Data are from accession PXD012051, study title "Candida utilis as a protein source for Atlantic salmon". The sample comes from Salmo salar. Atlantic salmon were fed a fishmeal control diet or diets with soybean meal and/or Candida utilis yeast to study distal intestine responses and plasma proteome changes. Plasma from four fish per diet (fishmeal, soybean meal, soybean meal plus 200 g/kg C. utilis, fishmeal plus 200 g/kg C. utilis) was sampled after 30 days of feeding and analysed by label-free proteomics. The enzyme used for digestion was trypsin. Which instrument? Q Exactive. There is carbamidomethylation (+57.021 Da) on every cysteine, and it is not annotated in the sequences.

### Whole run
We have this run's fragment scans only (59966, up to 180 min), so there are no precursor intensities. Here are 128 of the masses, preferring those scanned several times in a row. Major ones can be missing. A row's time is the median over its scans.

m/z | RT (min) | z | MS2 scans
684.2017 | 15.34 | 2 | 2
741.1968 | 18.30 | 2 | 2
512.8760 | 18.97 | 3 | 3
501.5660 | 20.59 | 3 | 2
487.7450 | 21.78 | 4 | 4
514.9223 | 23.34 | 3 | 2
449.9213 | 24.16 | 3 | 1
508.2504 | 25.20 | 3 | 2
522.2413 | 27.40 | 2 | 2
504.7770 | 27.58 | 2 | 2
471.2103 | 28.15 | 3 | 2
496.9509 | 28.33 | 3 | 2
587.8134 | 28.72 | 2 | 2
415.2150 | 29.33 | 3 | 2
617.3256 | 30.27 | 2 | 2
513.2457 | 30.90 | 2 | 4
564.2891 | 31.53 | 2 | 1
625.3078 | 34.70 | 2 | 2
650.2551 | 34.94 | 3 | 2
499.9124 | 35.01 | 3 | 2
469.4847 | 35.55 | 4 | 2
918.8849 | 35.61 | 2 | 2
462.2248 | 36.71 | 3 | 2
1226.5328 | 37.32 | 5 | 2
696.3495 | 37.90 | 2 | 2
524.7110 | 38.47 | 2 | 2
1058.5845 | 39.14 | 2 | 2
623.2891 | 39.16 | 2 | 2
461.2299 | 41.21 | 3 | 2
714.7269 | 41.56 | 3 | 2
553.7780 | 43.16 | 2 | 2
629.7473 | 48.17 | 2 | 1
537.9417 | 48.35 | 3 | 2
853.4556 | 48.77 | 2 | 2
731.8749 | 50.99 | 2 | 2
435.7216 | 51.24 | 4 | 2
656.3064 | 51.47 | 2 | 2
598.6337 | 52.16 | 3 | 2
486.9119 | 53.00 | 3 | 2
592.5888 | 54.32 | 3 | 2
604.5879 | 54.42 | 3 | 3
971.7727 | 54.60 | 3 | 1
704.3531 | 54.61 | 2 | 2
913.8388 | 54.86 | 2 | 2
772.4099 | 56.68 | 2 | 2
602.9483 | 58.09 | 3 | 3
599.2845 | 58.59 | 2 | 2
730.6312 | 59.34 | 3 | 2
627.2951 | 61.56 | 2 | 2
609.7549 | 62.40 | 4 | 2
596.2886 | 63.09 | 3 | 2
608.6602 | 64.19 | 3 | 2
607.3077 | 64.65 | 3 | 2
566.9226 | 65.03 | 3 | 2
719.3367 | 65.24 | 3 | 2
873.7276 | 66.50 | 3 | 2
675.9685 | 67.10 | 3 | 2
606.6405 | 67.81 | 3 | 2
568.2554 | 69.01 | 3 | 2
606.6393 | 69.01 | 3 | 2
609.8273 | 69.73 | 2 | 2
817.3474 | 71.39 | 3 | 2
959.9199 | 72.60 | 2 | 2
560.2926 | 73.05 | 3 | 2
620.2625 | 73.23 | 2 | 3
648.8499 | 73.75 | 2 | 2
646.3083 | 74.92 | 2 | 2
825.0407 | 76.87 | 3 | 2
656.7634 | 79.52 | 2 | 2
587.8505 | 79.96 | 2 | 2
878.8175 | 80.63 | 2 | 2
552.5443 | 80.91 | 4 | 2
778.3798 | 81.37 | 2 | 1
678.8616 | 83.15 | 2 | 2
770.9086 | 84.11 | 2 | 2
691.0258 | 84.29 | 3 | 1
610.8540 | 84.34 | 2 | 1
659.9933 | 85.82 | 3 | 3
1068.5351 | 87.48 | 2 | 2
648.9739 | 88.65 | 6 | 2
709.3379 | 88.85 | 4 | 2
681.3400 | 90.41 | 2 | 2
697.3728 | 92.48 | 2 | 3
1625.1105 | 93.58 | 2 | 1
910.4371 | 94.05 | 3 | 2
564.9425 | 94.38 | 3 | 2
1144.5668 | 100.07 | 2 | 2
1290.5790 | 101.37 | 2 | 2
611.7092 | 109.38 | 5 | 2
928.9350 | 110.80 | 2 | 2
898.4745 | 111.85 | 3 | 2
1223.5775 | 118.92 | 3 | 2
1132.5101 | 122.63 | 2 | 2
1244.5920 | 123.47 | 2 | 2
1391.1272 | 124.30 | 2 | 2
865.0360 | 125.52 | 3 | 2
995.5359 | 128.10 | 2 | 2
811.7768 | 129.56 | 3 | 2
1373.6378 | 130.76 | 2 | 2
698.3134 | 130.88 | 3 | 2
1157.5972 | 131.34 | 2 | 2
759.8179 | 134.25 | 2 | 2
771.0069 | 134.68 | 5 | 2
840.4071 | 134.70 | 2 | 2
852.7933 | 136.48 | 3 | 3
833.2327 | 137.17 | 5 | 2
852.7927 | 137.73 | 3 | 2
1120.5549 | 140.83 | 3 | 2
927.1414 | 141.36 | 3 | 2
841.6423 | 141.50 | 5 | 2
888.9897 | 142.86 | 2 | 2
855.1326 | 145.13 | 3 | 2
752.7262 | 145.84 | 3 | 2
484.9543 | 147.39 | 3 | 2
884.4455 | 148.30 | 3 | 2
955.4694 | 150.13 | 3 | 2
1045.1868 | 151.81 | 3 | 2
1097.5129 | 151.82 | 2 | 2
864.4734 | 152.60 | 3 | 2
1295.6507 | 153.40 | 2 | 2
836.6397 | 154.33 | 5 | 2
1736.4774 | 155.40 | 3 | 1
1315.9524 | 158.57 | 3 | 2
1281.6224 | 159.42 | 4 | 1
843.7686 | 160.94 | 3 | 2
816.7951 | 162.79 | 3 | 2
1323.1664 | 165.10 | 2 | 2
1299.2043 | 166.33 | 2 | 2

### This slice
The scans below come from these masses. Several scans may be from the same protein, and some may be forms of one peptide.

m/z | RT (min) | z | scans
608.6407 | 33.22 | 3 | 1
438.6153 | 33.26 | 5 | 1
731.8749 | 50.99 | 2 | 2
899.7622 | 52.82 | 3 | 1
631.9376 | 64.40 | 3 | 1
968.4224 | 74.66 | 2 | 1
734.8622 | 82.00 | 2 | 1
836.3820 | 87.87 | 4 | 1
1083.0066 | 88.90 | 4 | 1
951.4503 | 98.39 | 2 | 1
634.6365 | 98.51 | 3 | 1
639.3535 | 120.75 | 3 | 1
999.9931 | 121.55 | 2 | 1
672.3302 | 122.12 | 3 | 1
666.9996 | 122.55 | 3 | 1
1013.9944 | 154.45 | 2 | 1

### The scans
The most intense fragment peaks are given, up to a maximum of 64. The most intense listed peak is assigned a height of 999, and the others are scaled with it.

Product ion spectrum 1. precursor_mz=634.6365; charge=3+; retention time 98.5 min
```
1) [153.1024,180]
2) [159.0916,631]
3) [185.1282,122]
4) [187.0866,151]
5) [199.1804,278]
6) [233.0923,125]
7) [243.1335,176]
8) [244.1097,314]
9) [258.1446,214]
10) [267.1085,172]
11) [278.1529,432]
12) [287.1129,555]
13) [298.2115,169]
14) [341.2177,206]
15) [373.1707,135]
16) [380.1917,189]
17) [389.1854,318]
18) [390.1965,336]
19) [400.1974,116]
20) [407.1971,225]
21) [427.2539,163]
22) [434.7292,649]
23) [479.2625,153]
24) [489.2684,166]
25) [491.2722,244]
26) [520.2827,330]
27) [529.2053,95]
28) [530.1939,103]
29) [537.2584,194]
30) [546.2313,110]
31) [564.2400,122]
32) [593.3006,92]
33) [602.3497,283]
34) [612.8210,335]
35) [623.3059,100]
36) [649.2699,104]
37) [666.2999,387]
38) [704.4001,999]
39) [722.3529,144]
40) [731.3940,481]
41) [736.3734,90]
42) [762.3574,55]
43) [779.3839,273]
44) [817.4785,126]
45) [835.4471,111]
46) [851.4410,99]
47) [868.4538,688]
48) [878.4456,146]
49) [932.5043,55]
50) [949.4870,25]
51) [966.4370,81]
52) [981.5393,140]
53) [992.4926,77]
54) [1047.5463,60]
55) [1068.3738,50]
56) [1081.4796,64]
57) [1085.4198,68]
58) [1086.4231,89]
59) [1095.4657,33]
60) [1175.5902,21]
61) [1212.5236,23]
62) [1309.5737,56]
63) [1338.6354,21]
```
What each peak is:
- y_2 +MK, 278.1529
- y_3 +E, 407.1971
- y_4 +I, 520.2827
- y_6 +AL, 704.4001
- y_7 +I, 817.4785
- y_8 +D, 932.5043
- y_10 +EN, 1175.5902
- y_11 +Y, 1338.6354
- b_5, 564.2400
- b_9, 1085.4198
- y_3-H2O, 389.1854
- b_5-H2O, 546.2313
- b_9-NH3, 1068.3738
- internal IAL, 298.2115
- internal ALIE, 427.2539
- b_9 iso1, 1086.4231
Proposed peptide: YNANTYENDIALIEMK
Reliability: 99%

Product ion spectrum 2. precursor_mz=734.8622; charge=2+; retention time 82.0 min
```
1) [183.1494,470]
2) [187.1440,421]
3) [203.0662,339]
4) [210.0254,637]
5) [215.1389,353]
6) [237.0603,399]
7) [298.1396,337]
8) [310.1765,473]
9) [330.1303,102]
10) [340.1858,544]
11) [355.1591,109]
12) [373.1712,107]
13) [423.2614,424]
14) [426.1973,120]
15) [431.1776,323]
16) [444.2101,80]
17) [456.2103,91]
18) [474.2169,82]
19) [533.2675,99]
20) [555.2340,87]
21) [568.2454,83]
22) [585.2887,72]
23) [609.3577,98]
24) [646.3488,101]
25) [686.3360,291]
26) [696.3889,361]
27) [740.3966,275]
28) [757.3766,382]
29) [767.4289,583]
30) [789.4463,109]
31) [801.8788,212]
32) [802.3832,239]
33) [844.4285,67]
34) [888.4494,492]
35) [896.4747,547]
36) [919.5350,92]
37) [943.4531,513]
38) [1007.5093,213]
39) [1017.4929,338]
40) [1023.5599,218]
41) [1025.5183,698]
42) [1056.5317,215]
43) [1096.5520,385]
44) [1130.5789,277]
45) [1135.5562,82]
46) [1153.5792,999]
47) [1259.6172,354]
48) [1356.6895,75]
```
What each peak is:
- y_2 +YK, 310.1765
- y_3 +L, 423.2614
- y_5 +SV, 609.3577
- y_6 +S, 696.3889
- y_7 +A, 767.4289
- y_8 +E, 896.4747
- y_9 +E, 1025.5183
- y_10 +A, 1096.5520
- y_11 +G, 1153.5792
- b_2 +N[+0.9840]S, 203.0662
- b_4 +LG, 373.1712
- b_5 +A, 444.2101
- y_9-H2O, 1007.5093
- y_11-H2O, 1135.5562
- b_3-H2O, 298.1396
- b_4-H2O, 355.1591
- b_5-H2O, 426.1973
- b_6-H2O, 555.2340
- internal AEE, 330.1303
Proposed peptide: N[+0.9840]SLGAEEASSVLYK
Reliability: 99%

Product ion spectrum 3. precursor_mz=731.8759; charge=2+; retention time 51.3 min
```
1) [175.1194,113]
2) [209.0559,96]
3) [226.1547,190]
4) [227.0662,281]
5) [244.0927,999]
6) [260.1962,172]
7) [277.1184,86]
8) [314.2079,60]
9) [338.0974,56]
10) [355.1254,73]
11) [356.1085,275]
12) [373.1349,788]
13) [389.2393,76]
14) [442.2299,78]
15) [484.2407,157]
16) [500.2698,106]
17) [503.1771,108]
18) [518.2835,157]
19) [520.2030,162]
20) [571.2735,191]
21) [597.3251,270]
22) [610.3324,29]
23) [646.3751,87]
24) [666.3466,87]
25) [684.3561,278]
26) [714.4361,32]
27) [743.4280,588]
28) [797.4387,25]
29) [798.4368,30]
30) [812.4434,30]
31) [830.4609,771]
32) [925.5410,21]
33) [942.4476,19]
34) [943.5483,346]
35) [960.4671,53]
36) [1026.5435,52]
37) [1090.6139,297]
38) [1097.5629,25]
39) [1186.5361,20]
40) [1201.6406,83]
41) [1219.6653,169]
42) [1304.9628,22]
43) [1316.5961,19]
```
What each peak is:
- y_2 +IK, 260.1962
- y_3 +E, 389.2393
- y_4 +E, 518.2835
- y_5 +K, 646.3751
- y_6 +P, 743.4280
- y_7 +S, 830.4609
- y_8 +I, 943.5483
- y_9 +F, 1090.6139
- y_10 +E, 1219.6653
- y_10^2, 610.3324
- b_2 +DQ, 244.0927
- b_3 +E, 373.1349
- b_4 +F, 520.2030
- y_4-H2O, 500.2698
- y_7-H2O, 812.4434
- y_8-H2O, 925.5410
- y_10-H2O, 1201.6406
- b_2-NH3, 227.0662
- b_3-H2O, 355.1254
- b_3-NH3, 356.1085
- b_4-NH3, 503.1771
- b_10-NH3, 1186.5361
- internal PK, 226.1547
- internal EF, 277.1184
- internal SPKE, 442.2299
- internal PKEE, 484.2407
- internal PKEEI, 597.3251
Proposed peptide: DQEFISPKEEIK
Reliability: 99%

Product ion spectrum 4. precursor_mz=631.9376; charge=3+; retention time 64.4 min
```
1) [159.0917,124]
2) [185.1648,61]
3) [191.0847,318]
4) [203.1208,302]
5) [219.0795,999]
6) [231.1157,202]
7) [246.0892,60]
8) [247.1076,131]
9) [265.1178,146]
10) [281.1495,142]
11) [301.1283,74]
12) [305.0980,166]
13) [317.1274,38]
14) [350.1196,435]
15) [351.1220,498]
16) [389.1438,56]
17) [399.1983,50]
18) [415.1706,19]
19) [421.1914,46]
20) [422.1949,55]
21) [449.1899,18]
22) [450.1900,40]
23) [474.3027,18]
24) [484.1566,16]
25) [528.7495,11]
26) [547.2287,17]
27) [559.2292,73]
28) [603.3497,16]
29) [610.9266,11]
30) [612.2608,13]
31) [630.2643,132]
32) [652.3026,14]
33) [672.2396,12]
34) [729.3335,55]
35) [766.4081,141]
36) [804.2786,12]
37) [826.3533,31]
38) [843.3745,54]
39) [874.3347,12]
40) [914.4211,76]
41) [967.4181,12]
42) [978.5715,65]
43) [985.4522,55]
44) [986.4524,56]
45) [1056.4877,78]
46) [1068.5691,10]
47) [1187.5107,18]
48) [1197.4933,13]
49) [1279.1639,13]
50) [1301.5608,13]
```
What each peak is:
- y_3 +HDK, 399.1983
- y_4 +C, 559.2292
- y_5 +A, 630.2643
- y_6 +V, 729.3335
- y_7 +N, 843.3745
- y_7^2, 422.1949
- y_8 +A, 914.4211
- y_9 +A, 985.4522
- y_10 +A, 1056.4877
- y_10^2, 528.7495
- y_11 +M, 1187.5107
- y_12 +N, 1301.5608
- y_5-H2O, 612.2608
- y_7-NH3, 826.3533
- y_8-NH3^2, 449.1899
- b_3-H2O, 389.1438
- a_2, 265.1178
- internal NMA, 317.1274
- internal NWN, 415.1706
- internal ACHD, 484.1566
- immonium W, 159.0917
- y_9 iso1, 986.4524
Proposed peptide: EYNWNMAAANVACHDK
Reliability: 99%

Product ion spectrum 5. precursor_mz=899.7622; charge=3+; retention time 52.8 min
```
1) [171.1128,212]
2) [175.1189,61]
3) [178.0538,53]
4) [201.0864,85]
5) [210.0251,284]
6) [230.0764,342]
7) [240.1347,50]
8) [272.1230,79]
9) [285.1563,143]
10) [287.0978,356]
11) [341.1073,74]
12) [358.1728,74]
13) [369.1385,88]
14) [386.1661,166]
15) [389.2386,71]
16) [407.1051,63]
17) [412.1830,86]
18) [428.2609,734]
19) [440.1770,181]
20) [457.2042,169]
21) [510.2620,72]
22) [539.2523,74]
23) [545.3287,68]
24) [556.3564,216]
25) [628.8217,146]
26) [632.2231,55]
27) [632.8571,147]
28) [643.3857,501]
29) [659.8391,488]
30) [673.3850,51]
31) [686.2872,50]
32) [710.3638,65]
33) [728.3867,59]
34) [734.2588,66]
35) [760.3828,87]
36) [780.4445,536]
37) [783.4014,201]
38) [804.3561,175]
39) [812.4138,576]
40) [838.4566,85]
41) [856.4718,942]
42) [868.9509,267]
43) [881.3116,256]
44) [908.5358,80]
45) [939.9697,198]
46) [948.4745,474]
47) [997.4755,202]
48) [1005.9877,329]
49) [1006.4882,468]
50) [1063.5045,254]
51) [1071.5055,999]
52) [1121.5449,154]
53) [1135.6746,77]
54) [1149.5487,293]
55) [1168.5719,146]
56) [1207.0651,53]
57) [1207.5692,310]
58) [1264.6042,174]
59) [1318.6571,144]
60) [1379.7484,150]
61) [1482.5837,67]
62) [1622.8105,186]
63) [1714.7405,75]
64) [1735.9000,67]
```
What each peak is:
- y_1 +R, 175.1189
- y_4 +PVG, 428.2609
- y_5 +K, 556.3564
- y_6 +S, 643.3857
- y_7 +H, 780.4445
- y_8 +K, 908.5358
- y_10 +IN, 1135.6746
- y_11^2 +E, 632.8571
- y_12 +D, 1379.7484
- y_14^2 +GE, 783.4014
- y_15 +G, 1622.8105
- y_16 +L, 1735.9000
- y_17^2 +C, 948.4745
- y_18^2 +D, 1005.9877
- y_19^2 +M, 1071.5055
- y_21^2 +GV, 1149.5487
- y_22^2 +D, 1207.0651
- b_2 +AV, 171.1128
- b_3 +N, 285.1563
- b_5 +DG, 457.2042
- y_17-NH3^2, 939.9697
- y_18-NH3^2, 997.4755
- b_5-NH3, 440.1770
- b_6-NH3, 539.2523
- internal ND, 230.0764
- internal DGV, 272.1230
- internal NDG, 287.0978
- internal VNDG, 386.1661
- internal MDC, 407.1051
- y_18^2 iso1, 1006.4882
Proposed peptide: AVNDGVMDCLGGEDEINKHSKPVGR
Reliability: 99%

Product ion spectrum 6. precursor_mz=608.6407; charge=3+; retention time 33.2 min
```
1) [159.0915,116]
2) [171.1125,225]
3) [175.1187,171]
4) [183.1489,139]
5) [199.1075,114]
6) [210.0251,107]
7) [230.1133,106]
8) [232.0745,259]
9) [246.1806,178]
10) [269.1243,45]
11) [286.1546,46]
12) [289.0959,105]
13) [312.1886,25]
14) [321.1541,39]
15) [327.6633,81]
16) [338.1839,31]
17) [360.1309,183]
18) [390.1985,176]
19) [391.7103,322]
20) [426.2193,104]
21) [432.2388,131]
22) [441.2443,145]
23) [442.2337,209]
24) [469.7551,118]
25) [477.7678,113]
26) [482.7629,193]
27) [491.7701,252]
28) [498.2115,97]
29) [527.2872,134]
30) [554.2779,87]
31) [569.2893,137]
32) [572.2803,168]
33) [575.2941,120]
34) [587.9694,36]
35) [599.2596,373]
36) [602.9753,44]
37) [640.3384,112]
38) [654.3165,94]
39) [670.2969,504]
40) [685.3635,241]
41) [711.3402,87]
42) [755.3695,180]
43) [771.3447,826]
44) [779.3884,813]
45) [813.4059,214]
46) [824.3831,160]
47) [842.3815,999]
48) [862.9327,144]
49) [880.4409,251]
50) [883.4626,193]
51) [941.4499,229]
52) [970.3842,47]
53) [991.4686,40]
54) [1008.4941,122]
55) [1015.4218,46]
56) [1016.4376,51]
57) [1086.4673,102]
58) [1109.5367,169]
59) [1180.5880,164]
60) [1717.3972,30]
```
What each peak is:
- y_1 +R, 175.1187
- y_2 +Y, 338.1839
- y_3 +C, 498.2115
- y_4 +T, 599.2596
- y_5 +A, 670.2969
- y_6 +T, 771.3447
- y_7 +A, 842.3815
- y_8 +V, 941.4499
- y_14^2, 813.4059
- b_2 +TP, 199.1075
- b_3 +L, 312.1886
- b_6 +GRD, 640.3384
- b_7 +D, 755.3695
- b_8 +K, 883.4626
- b_8^2, 442.2337
- b_9^2 +V, 491.7701
- b_10^2 +A, 527.2872
- y_2-NH3, 321.1541
- b_9-H2O^2, 482.7629
- a_2, 171.1125
- internal PLGRDD, 654.3165
Proposed peptide: TPLGRDDKVATATCYR
Reliability: 99%

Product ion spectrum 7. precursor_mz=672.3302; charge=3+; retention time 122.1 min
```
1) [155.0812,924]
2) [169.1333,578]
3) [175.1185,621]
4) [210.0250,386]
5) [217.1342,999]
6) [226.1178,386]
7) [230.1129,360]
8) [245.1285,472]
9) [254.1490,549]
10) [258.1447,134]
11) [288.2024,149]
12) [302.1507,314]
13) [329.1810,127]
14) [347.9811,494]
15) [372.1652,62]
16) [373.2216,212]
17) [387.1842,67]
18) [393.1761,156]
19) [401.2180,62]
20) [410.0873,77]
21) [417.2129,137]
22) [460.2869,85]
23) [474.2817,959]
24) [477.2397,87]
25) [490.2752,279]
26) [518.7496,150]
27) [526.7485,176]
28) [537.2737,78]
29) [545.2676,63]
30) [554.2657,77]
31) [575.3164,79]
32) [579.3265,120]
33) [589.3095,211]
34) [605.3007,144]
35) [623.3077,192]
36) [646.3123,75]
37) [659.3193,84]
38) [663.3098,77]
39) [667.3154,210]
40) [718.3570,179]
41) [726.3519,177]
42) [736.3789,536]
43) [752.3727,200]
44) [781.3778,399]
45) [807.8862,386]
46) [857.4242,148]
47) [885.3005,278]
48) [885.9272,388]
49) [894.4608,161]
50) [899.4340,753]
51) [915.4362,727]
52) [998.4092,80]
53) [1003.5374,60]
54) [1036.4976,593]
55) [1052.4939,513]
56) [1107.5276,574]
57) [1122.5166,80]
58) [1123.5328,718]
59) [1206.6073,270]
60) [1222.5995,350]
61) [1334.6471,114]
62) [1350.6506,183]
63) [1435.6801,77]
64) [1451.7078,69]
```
What each peak is:
- y_1 +R, 175.1185
- y_2 +I, 288.2024
- y_3 +W, 474.2817
- y_4 +D, 589.3095
- y_5 +F, 736.3789
- y_6 +Y, 899.4340
- y_7 +H[+15.9949], 1052.4939
- y_7^2, 526.7485
- y_8 +A, 1123.5328
- y_9 +V, 1222.5995
- y_10 +Q, 1350.6506
- y_11 +T, 1451.7078
- y_11^2, 726.3519
- y_12^2 +Y, 807.8862
- y_13^2 +V, 857.4242
- y_14^2 +G, 885.9272
- y_15^3 +P, 623.3077
- b_2 +FP, 245.1285
- b_3 +G, 302.1507
- b_4 +V, 401.2180
- y_10-NH3^2, 667.3154
- a_2, 217.1342
- a_4, 373.2216
- internal PG, 155.0812
- internal TQ, 230.1129
- internal PGV, 254.1490
- internal TQV, 329.1810
- internal YTQ, 393.1761
- internal PGVY, 417.2129
Proposed peptide: FPGVYTQVAH[+15.9949]YFDWIR
Reliability: 35%
Runners-up: FPGVYTQVAHYFDW[+15.9949]IR, 35%

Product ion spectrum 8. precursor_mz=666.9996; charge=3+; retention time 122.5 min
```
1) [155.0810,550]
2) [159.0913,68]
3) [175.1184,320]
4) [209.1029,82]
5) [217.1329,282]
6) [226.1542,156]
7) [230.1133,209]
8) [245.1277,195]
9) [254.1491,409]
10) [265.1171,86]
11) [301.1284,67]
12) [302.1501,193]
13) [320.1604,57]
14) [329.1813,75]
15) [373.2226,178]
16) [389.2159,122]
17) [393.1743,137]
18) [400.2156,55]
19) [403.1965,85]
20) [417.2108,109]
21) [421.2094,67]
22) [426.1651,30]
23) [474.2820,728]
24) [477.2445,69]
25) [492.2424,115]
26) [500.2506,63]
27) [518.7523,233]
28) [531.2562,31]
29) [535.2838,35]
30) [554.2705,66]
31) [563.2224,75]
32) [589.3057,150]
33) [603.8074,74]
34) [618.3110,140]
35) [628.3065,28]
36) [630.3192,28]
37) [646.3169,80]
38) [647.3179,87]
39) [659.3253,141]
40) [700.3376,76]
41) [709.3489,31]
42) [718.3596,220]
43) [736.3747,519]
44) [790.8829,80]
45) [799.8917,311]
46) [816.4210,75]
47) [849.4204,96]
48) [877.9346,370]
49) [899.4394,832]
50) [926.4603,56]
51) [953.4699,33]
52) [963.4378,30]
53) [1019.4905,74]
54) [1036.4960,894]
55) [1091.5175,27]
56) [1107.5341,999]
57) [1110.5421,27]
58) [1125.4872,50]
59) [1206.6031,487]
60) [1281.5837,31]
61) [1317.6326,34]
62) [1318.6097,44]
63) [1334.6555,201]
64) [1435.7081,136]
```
What each peak is:
- y_1 +R, 175.1184
- y_3 +WI, 474.2820
- y_4 +D, 589.3057
- y_5 +F, 736.3747
- y_6 +Y, 899.4394
- y_7 +H, 1036.4960
- y_7^2, 518.7523
- y_8 +A, 1107.5341
- y_8^2, 554.2705
- y_9 +V, 1206.6031
- y_9^2, 603.8074
- y_10 +Q, 1334.6555
- y_11 +T, 1435.7081
- y_11^2, 718.3596
- y_12^2 +Y, 799.8917
- y_13^2 +V, 849.4204
- y_14^2 +G, 877.9346
- y_15^2 +P, 926.4603
- b_2 +FP, 245.1277
- b_3 +G, 302.1501
- y_10-NH3, 1317.6326
- y_10-NH3^2, 659.3253
- y_11-H2O^2, 709.3489
- y_12-H2O^2, 790.8829
- b_6-H2O, 647.3179
- a_2, 217.1329
- internal PG, 155.0810
- internal AH, 209.1029
- internal TQ, 230.1133
- internal PGV, 254.1491
- internal YT, 265.1171
- internal HY, 301.1284
- internal GVY, 320.1604
- internal TQV, 329.1813
- internal YTQ, 393.1743
- internal TQVA, 400.2156
- internal PGVY, 417.2108
- internal GVYT, 421.2094
- internal YFD, 426.1651
- internal VYTQ, 492.2424
- internal HYFD, 563.2224
- internal PGVYTQ, 646.3169
- immonium W, 159.0913
Proposed peptide: FPGVYTQVAHYFDWIR
Reliability: 99%

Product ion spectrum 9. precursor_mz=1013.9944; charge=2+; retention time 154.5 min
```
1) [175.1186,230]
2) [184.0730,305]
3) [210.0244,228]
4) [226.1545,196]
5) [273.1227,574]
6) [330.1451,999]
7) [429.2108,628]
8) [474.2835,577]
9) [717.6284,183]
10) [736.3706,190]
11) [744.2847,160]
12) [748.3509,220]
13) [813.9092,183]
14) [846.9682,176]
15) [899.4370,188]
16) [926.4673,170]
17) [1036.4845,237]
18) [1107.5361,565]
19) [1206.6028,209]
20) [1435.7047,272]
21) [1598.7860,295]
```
Relative to scan 8, the neutral mass is about 28.00 Da heavier. Shared peaks include scan 8's y_3, y_5, y_6, y_7, y_8, y_9, y_11 and y_15^2. Shifted by that mass: that scan's b_2 to 273.1227, b_3 to 330.1451.
What each peak is:
- y_1 +R, 175.1186
- y_3 +WI, 474.2835
- y_5 +FD, 736.3706
- y_6 +Y, 899.4370
- y_7 +H, 1036.4845
- y_8 +A, 1107.5361
- y_9 +V, 1206.6028
- y_11 +TQ, 1435.7047
- y_12 +Y, 1598.7860
- y_15^2 +PGV, 926.4673
- b_2 +[+27.9949]-FP, 273.1227
- b_3 +G, 330.1451
- b_4 +V, 429.2108
Proposed peptide: [+27.9949]-FPGVYTQVAHYFDWIR
Reliability: 90%

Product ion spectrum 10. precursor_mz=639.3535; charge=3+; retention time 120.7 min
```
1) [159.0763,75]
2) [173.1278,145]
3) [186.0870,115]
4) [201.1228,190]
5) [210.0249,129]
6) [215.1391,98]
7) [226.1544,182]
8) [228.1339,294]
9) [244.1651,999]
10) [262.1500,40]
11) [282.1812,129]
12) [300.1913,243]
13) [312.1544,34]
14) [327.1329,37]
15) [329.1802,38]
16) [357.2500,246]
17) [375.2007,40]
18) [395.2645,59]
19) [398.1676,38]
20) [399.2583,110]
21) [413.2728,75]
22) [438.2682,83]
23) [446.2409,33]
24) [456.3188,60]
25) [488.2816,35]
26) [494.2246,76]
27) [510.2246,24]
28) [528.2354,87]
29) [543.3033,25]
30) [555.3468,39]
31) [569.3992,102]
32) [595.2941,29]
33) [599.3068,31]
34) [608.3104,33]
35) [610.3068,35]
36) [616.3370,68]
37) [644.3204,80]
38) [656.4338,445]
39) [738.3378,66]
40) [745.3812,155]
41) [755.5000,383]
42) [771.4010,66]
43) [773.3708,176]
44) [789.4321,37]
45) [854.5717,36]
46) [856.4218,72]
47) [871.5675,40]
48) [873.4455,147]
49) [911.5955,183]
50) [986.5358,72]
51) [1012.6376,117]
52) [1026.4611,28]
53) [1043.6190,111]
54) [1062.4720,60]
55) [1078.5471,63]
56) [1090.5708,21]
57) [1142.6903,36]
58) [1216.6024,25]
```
What each peak is:
- y_2 +PK, 244.1651
- y_3 +L, 357.2500
- y_4 +V, 456.3188
- y_5 +I, 569.3992
- y_6 +S, 656.4338
- y_7 +V, 755.5000
- y_8 +V, 854.5717
- y_9 +G, 911.5955
- y_10 +T, 1012.6376
- b_2 +VQ, 228.1339
- b_3 +T, 329.1802
- b_6 +SID, 644.3204
- b_7 +E, 773.3708
- b_10 +MTG, 1062.4720
- y_2-H2O, 226.1544
- b_3-NH3, 312.1544
- internal TG, 159.0763
- internal SI-CO, 173.1278
- internal SI, 201.1228
- internal VSI-H2O, 282.1812
- internal VSI, 300.1913
- internal VVSI, 399.2583
- internal SIVL, 413.2728
Proposed peptide: VQTSIDEMTGVVSIVLPK
Reliability: 99%

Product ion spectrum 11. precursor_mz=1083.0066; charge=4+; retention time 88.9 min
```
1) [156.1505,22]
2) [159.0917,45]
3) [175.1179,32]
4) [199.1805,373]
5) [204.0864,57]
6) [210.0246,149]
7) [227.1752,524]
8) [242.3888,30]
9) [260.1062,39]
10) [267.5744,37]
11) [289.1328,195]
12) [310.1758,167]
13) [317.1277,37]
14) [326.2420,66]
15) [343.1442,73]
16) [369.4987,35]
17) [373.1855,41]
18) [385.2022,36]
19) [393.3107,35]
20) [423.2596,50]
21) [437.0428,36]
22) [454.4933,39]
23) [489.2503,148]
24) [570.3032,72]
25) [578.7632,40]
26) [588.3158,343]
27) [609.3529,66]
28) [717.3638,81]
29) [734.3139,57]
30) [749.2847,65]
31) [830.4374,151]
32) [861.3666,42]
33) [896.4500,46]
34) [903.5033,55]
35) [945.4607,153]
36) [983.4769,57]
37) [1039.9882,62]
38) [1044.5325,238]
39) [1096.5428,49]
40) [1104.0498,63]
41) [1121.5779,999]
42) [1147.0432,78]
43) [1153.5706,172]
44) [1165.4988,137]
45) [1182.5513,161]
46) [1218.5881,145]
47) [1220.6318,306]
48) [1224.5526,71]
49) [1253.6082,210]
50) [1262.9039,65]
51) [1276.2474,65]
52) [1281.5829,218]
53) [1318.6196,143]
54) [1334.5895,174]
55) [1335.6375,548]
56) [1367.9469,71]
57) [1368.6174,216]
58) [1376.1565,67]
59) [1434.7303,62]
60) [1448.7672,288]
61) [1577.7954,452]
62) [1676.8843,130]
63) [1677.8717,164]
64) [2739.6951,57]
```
What each peak is:
- y_2 +YK, 310.1758
- y_3 +L, 423.2596
- y_5 +SV, 609.3529
- y_10, 1096.5428
- y_11 +G, 1153.5706
- y_19^2, 1039.9882
- y_21^2 +N[+0.9840]V, 1147.0432
- y_22^2 +A, 1182.5513
- y_24^2 +AA, 1253.6082
- y_26^2 +NM, 1376.1565
- y_36^3, 1281.5829
- y_38^3 +VC, 1367.9469
- b_2 +LL, 227.1752
- b_3 +V, 326.2420
- y_15-H2O, 1577.7954
- a_2, 199.1805
- internal VCG, 317.1277
- immonium W, 159.0917
Proposed peptide: LLVCGDGGGREYNWNMAAAN[+0.9840]VACHDKNSLGAEEASSVLYK selected as M+1
Reliability: 40%
Runners-up: LLVCGDGGGREYNWNMAAANVACHDKNSLGAEEASSVLYK selected as M+2, 40%; LLVCGDGGGREYNWN[+0.9840]MAAANVACHDKNSLGAEEASSVLYK selected as M+1, 5%

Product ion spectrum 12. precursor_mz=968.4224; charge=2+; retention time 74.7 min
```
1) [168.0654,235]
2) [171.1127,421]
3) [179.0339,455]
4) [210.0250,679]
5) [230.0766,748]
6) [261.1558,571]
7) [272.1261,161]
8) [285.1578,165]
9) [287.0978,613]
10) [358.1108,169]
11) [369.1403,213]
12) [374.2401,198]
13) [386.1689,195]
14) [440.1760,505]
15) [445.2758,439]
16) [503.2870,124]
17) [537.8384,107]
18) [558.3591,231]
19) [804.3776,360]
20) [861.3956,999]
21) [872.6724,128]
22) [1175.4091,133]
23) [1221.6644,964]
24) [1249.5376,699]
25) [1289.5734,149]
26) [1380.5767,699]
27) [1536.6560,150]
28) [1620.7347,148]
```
Against scan 5, the neutral mass is about 761.43 Da lighter. The peaks in common include that scan's b_2 and b_3. Moved by the same mass: scan 5's y_10 to 374.2401 (y_3 here), y_15 to 861.3956 (y_8 here).
What each peak is:
- y_2 +NK, 261.1558
- y_3 +I, 374.2401
- y_4 +E, 503.2870
- y_7 +GED, 804.3776
- y_8 +G, 861.3956
- y_11 +DCL, 1249.5376
- y_12 +M, 1380.5767
- y_14 +GV, 1536.6560
- b_2 +AV, 171.1127
- b_3 +N, 285.1578
- b_5-NH3, 440.1760
- internal ND, 230.0766
- internal DGV, 272.1261
- internal NDG, 287.0978
- internal VNDG, 386.1689
Proposed peptide: AVNDGVMDCLGGEDEINK
Reliability: 99%

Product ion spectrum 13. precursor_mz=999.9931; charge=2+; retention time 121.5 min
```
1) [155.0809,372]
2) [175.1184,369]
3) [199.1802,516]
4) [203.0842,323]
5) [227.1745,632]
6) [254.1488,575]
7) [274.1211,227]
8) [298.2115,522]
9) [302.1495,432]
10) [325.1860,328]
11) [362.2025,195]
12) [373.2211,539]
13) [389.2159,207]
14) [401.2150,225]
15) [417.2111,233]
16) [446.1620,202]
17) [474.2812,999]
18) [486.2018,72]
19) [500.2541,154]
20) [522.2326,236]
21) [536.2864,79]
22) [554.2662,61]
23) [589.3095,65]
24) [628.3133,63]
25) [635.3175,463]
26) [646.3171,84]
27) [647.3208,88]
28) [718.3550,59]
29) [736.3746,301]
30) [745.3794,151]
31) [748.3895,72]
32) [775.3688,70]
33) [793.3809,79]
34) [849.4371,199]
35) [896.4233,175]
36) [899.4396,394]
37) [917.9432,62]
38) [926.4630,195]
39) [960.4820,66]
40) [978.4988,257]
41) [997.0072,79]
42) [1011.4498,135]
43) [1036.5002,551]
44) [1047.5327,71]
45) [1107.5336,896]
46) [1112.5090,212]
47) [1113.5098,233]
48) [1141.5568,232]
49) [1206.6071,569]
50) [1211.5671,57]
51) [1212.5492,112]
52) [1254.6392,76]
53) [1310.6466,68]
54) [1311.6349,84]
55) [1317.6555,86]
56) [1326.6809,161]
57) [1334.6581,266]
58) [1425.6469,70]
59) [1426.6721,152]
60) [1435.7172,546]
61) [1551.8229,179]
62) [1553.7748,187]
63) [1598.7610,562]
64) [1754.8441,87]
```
Same neutral mass as scan 8, at another charge. Recurring here: scan 8's y_8, y_8^2, y_9, y_10, y_11, y_11^2, y_13^2 and y_15^2.
What each peak is:
- y_1 +R, 175.1184
- y_3 +WI, 474.2812
- y_4 +D, 589.3095
- y_5 +F, 736.3746
- y_6 +Y, 899.4396
- y_7 +H, 1036.5002
- y_8 +A, 1107.5336
- y_8^2, 554.2662
- y_9 +V, 1206.6071
- y_10 +Q, 1334.6581
- y_11 +T, 1435.7172
- y_11^2, 718.3550
- y_12 +Y, 1598.7610
- y_13^2 +V, 849.4371
- y_14 +G, 1754.8441
- y_15^2 +P, 926.4630
- b_3 +FPG, 302.1495
- b_4 +V, 401.2150
- b_7 +YTQ, 793.3809
- y_10-NH3, 1317.6555
- y_15-NH3^2, 917.9432
- b_6-H2O, 647.3208
- b_7-H2O, 775.3688
- a_4, 373.2211
- internal PG, 155.0809
- internal PGV, 254.1488
- internal PGVY, 417.2111
- internal PGVYTQ, 646.3171
Proposed peptide: FPGVYTQVAHYFDWIR
Reliability: 99%

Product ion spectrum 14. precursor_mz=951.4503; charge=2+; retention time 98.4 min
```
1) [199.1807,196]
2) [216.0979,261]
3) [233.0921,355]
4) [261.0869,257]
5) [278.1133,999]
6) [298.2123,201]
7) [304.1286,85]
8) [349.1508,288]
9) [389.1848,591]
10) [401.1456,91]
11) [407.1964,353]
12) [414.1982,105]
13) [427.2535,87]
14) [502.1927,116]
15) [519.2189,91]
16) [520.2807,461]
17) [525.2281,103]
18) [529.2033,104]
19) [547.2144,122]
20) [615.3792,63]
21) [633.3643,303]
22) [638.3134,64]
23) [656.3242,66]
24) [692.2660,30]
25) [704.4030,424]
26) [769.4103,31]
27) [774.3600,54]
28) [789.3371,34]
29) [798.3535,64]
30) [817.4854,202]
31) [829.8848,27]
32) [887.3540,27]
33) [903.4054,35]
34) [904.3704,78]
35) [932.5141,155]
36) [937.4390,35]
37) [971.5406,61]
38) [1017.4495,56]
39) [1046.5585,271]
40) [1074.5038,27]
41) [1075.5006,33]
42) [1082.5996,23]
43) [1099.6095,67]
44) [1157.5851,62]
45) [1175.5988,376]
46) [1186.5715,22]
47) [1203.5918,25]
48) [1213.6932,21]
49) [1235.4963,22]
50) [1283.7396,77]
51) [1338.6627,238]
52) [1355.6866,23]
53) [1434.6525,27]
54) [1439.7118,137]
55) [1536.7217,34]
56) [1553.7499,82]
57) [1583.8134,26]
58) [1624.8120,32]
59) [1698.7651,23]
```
The same neutral mass as scan 1, at another charge and at about the same time. Recurring here: scan 1's y_3, y_4, y_6, y_7, y_8, y_10 and y_11.
What each peak is:
- y_3 +EMK, 407.1964
- y_4 +I, 520.2807
- y_5 +L, 633.3643
- y_6 +A, 704.4030
- y_7 +I, 817.4854
- y_8 +D, 932.5141
- y_9 +N, 1046.5585
- y_10 +E, 1175.5988
- y_11 +Y, 1338.6627
- y_12 +T, 1439.7118
- y_13 +N, 1553.7499
- b_2 +YN, 278.1133
- b_3 +A, 349.1508
- y_3-H2O, 389.1848
- y_10-H2O, 1157.5851
- y_13-NH3, 1536.7217
- b_2-NH3, 261.0869
- b_5-NH3, 547.2144
- internal NT, 216.0979
- internal IAL, 298.2123
- internal NDIA, 414.1982
- internal ALIE, 427.2535
Proposed peptide: YNANTYENDIALIEMK
Reliability: 99%

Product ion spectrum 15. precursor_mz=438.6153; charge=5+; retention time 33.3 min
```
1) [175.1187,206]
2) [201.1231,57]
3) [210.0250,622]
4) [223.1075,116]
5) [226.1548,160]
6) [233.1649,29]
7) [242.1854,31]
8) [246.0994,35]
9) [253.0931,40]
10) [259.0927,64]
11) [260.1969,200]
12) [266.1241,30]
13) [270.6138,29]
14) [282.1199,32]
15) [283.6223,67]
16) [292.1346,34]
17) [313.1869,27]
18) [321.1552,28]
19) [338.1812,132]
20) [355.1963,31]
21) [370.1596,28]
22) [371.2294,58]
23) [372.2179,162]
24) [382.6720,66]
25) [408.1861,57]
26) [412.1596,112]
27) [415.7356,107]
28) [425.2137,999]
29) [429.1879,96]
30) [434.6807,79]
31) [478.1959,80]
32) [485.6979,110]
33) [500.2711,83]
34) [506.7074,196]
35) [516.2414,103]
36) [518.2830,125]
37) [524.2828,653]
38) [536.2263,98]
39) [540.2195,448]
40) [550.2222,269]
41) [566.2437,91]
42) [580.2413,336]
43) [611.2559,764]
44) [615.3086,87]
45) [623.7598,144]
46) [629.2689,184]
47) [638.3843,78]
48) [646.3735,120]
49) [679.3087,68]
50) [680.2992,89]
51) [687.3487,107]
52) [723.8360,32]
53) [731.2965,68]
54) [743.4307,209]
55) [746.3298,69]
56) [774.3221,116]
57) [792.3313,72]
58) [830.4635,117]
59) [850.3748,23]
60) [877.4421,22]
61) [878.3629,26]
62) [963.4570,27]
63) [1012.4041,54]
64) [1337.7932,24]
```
Relative to scan 3, the neutral mass is about 726.30 Da heavier. Recurring here: that scan's y_2, y_4, y_5, y_6 and y_7.
What each peak is:
- y_2 +IK, 260.1969
- y_4 +EE, 518.2830
- y_5 +K, 646.3735
- y_6 +P, 743.4307
- y_6^2, 372.2179
- y_7 +S, 830.4635
- y_7^2, 415.7356
- b_9^2, 485.6979
- b_10^2 +E, 550.2222
- b_11^2 +F, 623.7598
- b_12^2 +I, 680.2992
- y_2-H2O, 242.1854
- y_3-H2O, 371.2294
- y_4-H2O, 500.2711
- internal GSH, 282.1199
- internal SPK, 313.1869
- internal PKE, 355.1963
Proposed peptide: SGSHDSRDQEFISPKEEIK
Reliability: 90%
Likely also present: EYHQAYVSYR/3 at m/z 439.21, with y_1 175.1187, y_2 338.1812, y_3 425.2137, y_4 524.2828, b_5 629.2689, y_5 687.3487, b_6 792.3313

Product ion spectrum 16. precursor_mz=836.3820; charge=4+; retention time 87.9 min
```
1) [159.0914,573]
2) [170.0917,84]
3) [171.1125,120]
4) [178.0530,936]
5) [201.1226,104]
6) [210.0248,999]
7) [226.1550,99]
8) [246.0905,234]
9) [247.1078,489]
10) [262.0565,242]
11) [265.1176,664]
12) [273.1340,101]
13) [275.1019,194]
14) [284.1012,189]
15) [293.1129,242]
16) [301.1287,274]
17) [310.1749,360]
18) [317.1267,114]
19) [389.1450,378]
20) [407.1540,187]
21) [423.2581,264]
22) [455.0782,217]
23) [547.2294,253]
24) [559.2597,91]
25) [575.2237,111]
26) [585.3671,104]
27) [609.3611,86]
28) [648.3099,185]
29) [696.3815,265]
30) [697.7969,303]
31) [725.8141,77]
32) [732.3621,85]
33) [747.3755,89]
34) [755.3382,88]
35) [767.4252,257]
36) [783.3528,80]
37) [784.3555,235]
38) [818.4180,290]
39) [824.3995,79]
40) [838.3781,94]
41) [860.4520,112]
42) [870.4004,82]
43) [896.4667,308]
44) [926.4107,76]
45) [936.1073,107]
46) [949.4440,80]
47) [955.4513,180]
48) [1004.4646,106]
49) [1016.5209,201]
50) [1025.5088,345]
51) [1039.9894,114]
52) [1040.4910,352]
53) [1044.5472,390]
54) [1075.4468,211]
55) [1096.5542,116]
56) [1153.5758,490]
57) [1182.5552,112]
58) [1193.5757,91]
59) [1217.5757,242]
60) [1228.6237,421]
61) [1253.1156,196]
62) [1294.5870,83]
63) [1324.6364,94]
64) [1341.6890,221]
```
Against scan 2, this peptide measures about 1873.79 Da heavier. Recurring here: that scan's y_3, y_5, y_6, y_7, y_8, y_9, y_10 and y_11.
What each peak is:
- y_2 +YK, 310.1749
- y_3 +L, 423.2581
- y_5 +SV, 609.3611
- y_6 +S, 696.3815
- y_7 +A, 767.4252
- y_8 +E, 896.4667
- y_9 +E, 1025.5088
- y_10 +A, 1096.5542
- y_11 +G, 1153.5758
- y_18^2, 1004.4646
- y_19^2 +A, 1039.9894
- y_23^2, 1217.5757
- y_24^2 +A, 1253.1156
- b_2 +EY, 293.1129
- b_3 +N, 407.1540
- b_2-H2O, 275.1019
- b_3-H2O, 389.1450
- b_4-H2O, 575.2237
- a_2, 265.1176
- internal NMA, 317.1267
- immonium W, 159.0914
Proposed peptide: EYNWNMAAANVACHDKNSLGAEEASSVLYK
Reliability: 99%

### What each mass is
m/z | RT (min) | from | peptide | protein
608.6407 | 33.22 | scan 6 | TPLGRDDKVATATCYR | cfi
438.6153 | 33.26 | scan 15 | SGSHDSRDQEFISPKEEIK | cfi
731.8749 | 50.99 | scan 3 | DQEFISPKEEIK | cfi
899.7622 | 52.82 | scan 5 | AVNDGVMDCLGGEDEINKHSKPVGR | cfi
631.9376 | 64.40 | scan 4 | EYNWNMAAANVACHDK | cfi
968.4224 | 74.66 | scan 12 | AVNDGVMDCLGGEDEINK | cfi
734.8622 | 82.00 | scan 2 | N[+0.9840]SLGAEEASSVLYK | cfi
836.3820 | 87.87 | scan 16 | EYNWNMAAANVACHDKNSLGAEEASSVLYK | cfi
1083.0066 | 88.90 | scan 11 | LLVCGDGGGREYNWNMAAAN[+0.9840]VACHDKNSLGAEEASSVLYK selected as M+1 (uncertain) | cfi
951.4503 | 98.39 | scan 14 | YNANTYENDIALIEMK | cfi
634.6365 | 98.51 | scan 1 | YNANTYENDIALIEMK | cfi
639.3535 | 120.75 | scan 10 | VQTSIDEMTGVVSIVLPK | cfi
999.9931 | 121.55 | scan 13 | FPGVYTQVAHYFDWIR | cfi
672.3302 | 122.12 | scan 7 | FPGVYTQVAH[+15.9949]YFDWIR (only a guess) | cfi, if the peptide is right
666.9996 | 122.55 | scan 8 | FPGVYTQVAHYFDWIR | cfi
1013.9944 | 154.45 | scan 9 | [+27.9949]-FPGVYTQVAHYFDWIR | cfi

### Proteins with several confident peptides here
- Scans 1, 2, 3, 4, 5, 6, 8, 9, 10, 11, 12, 13, 14, 15 and 16: 12 peptides of LOW QUALITY PROTEIN: complement factor I (cfi, A0ABM3EF61). These scans cover residues 193-210, 221-260, 291-306, 366-409, 524-539 and 659-674 of its 687 residues. Scan 7 may belong here too.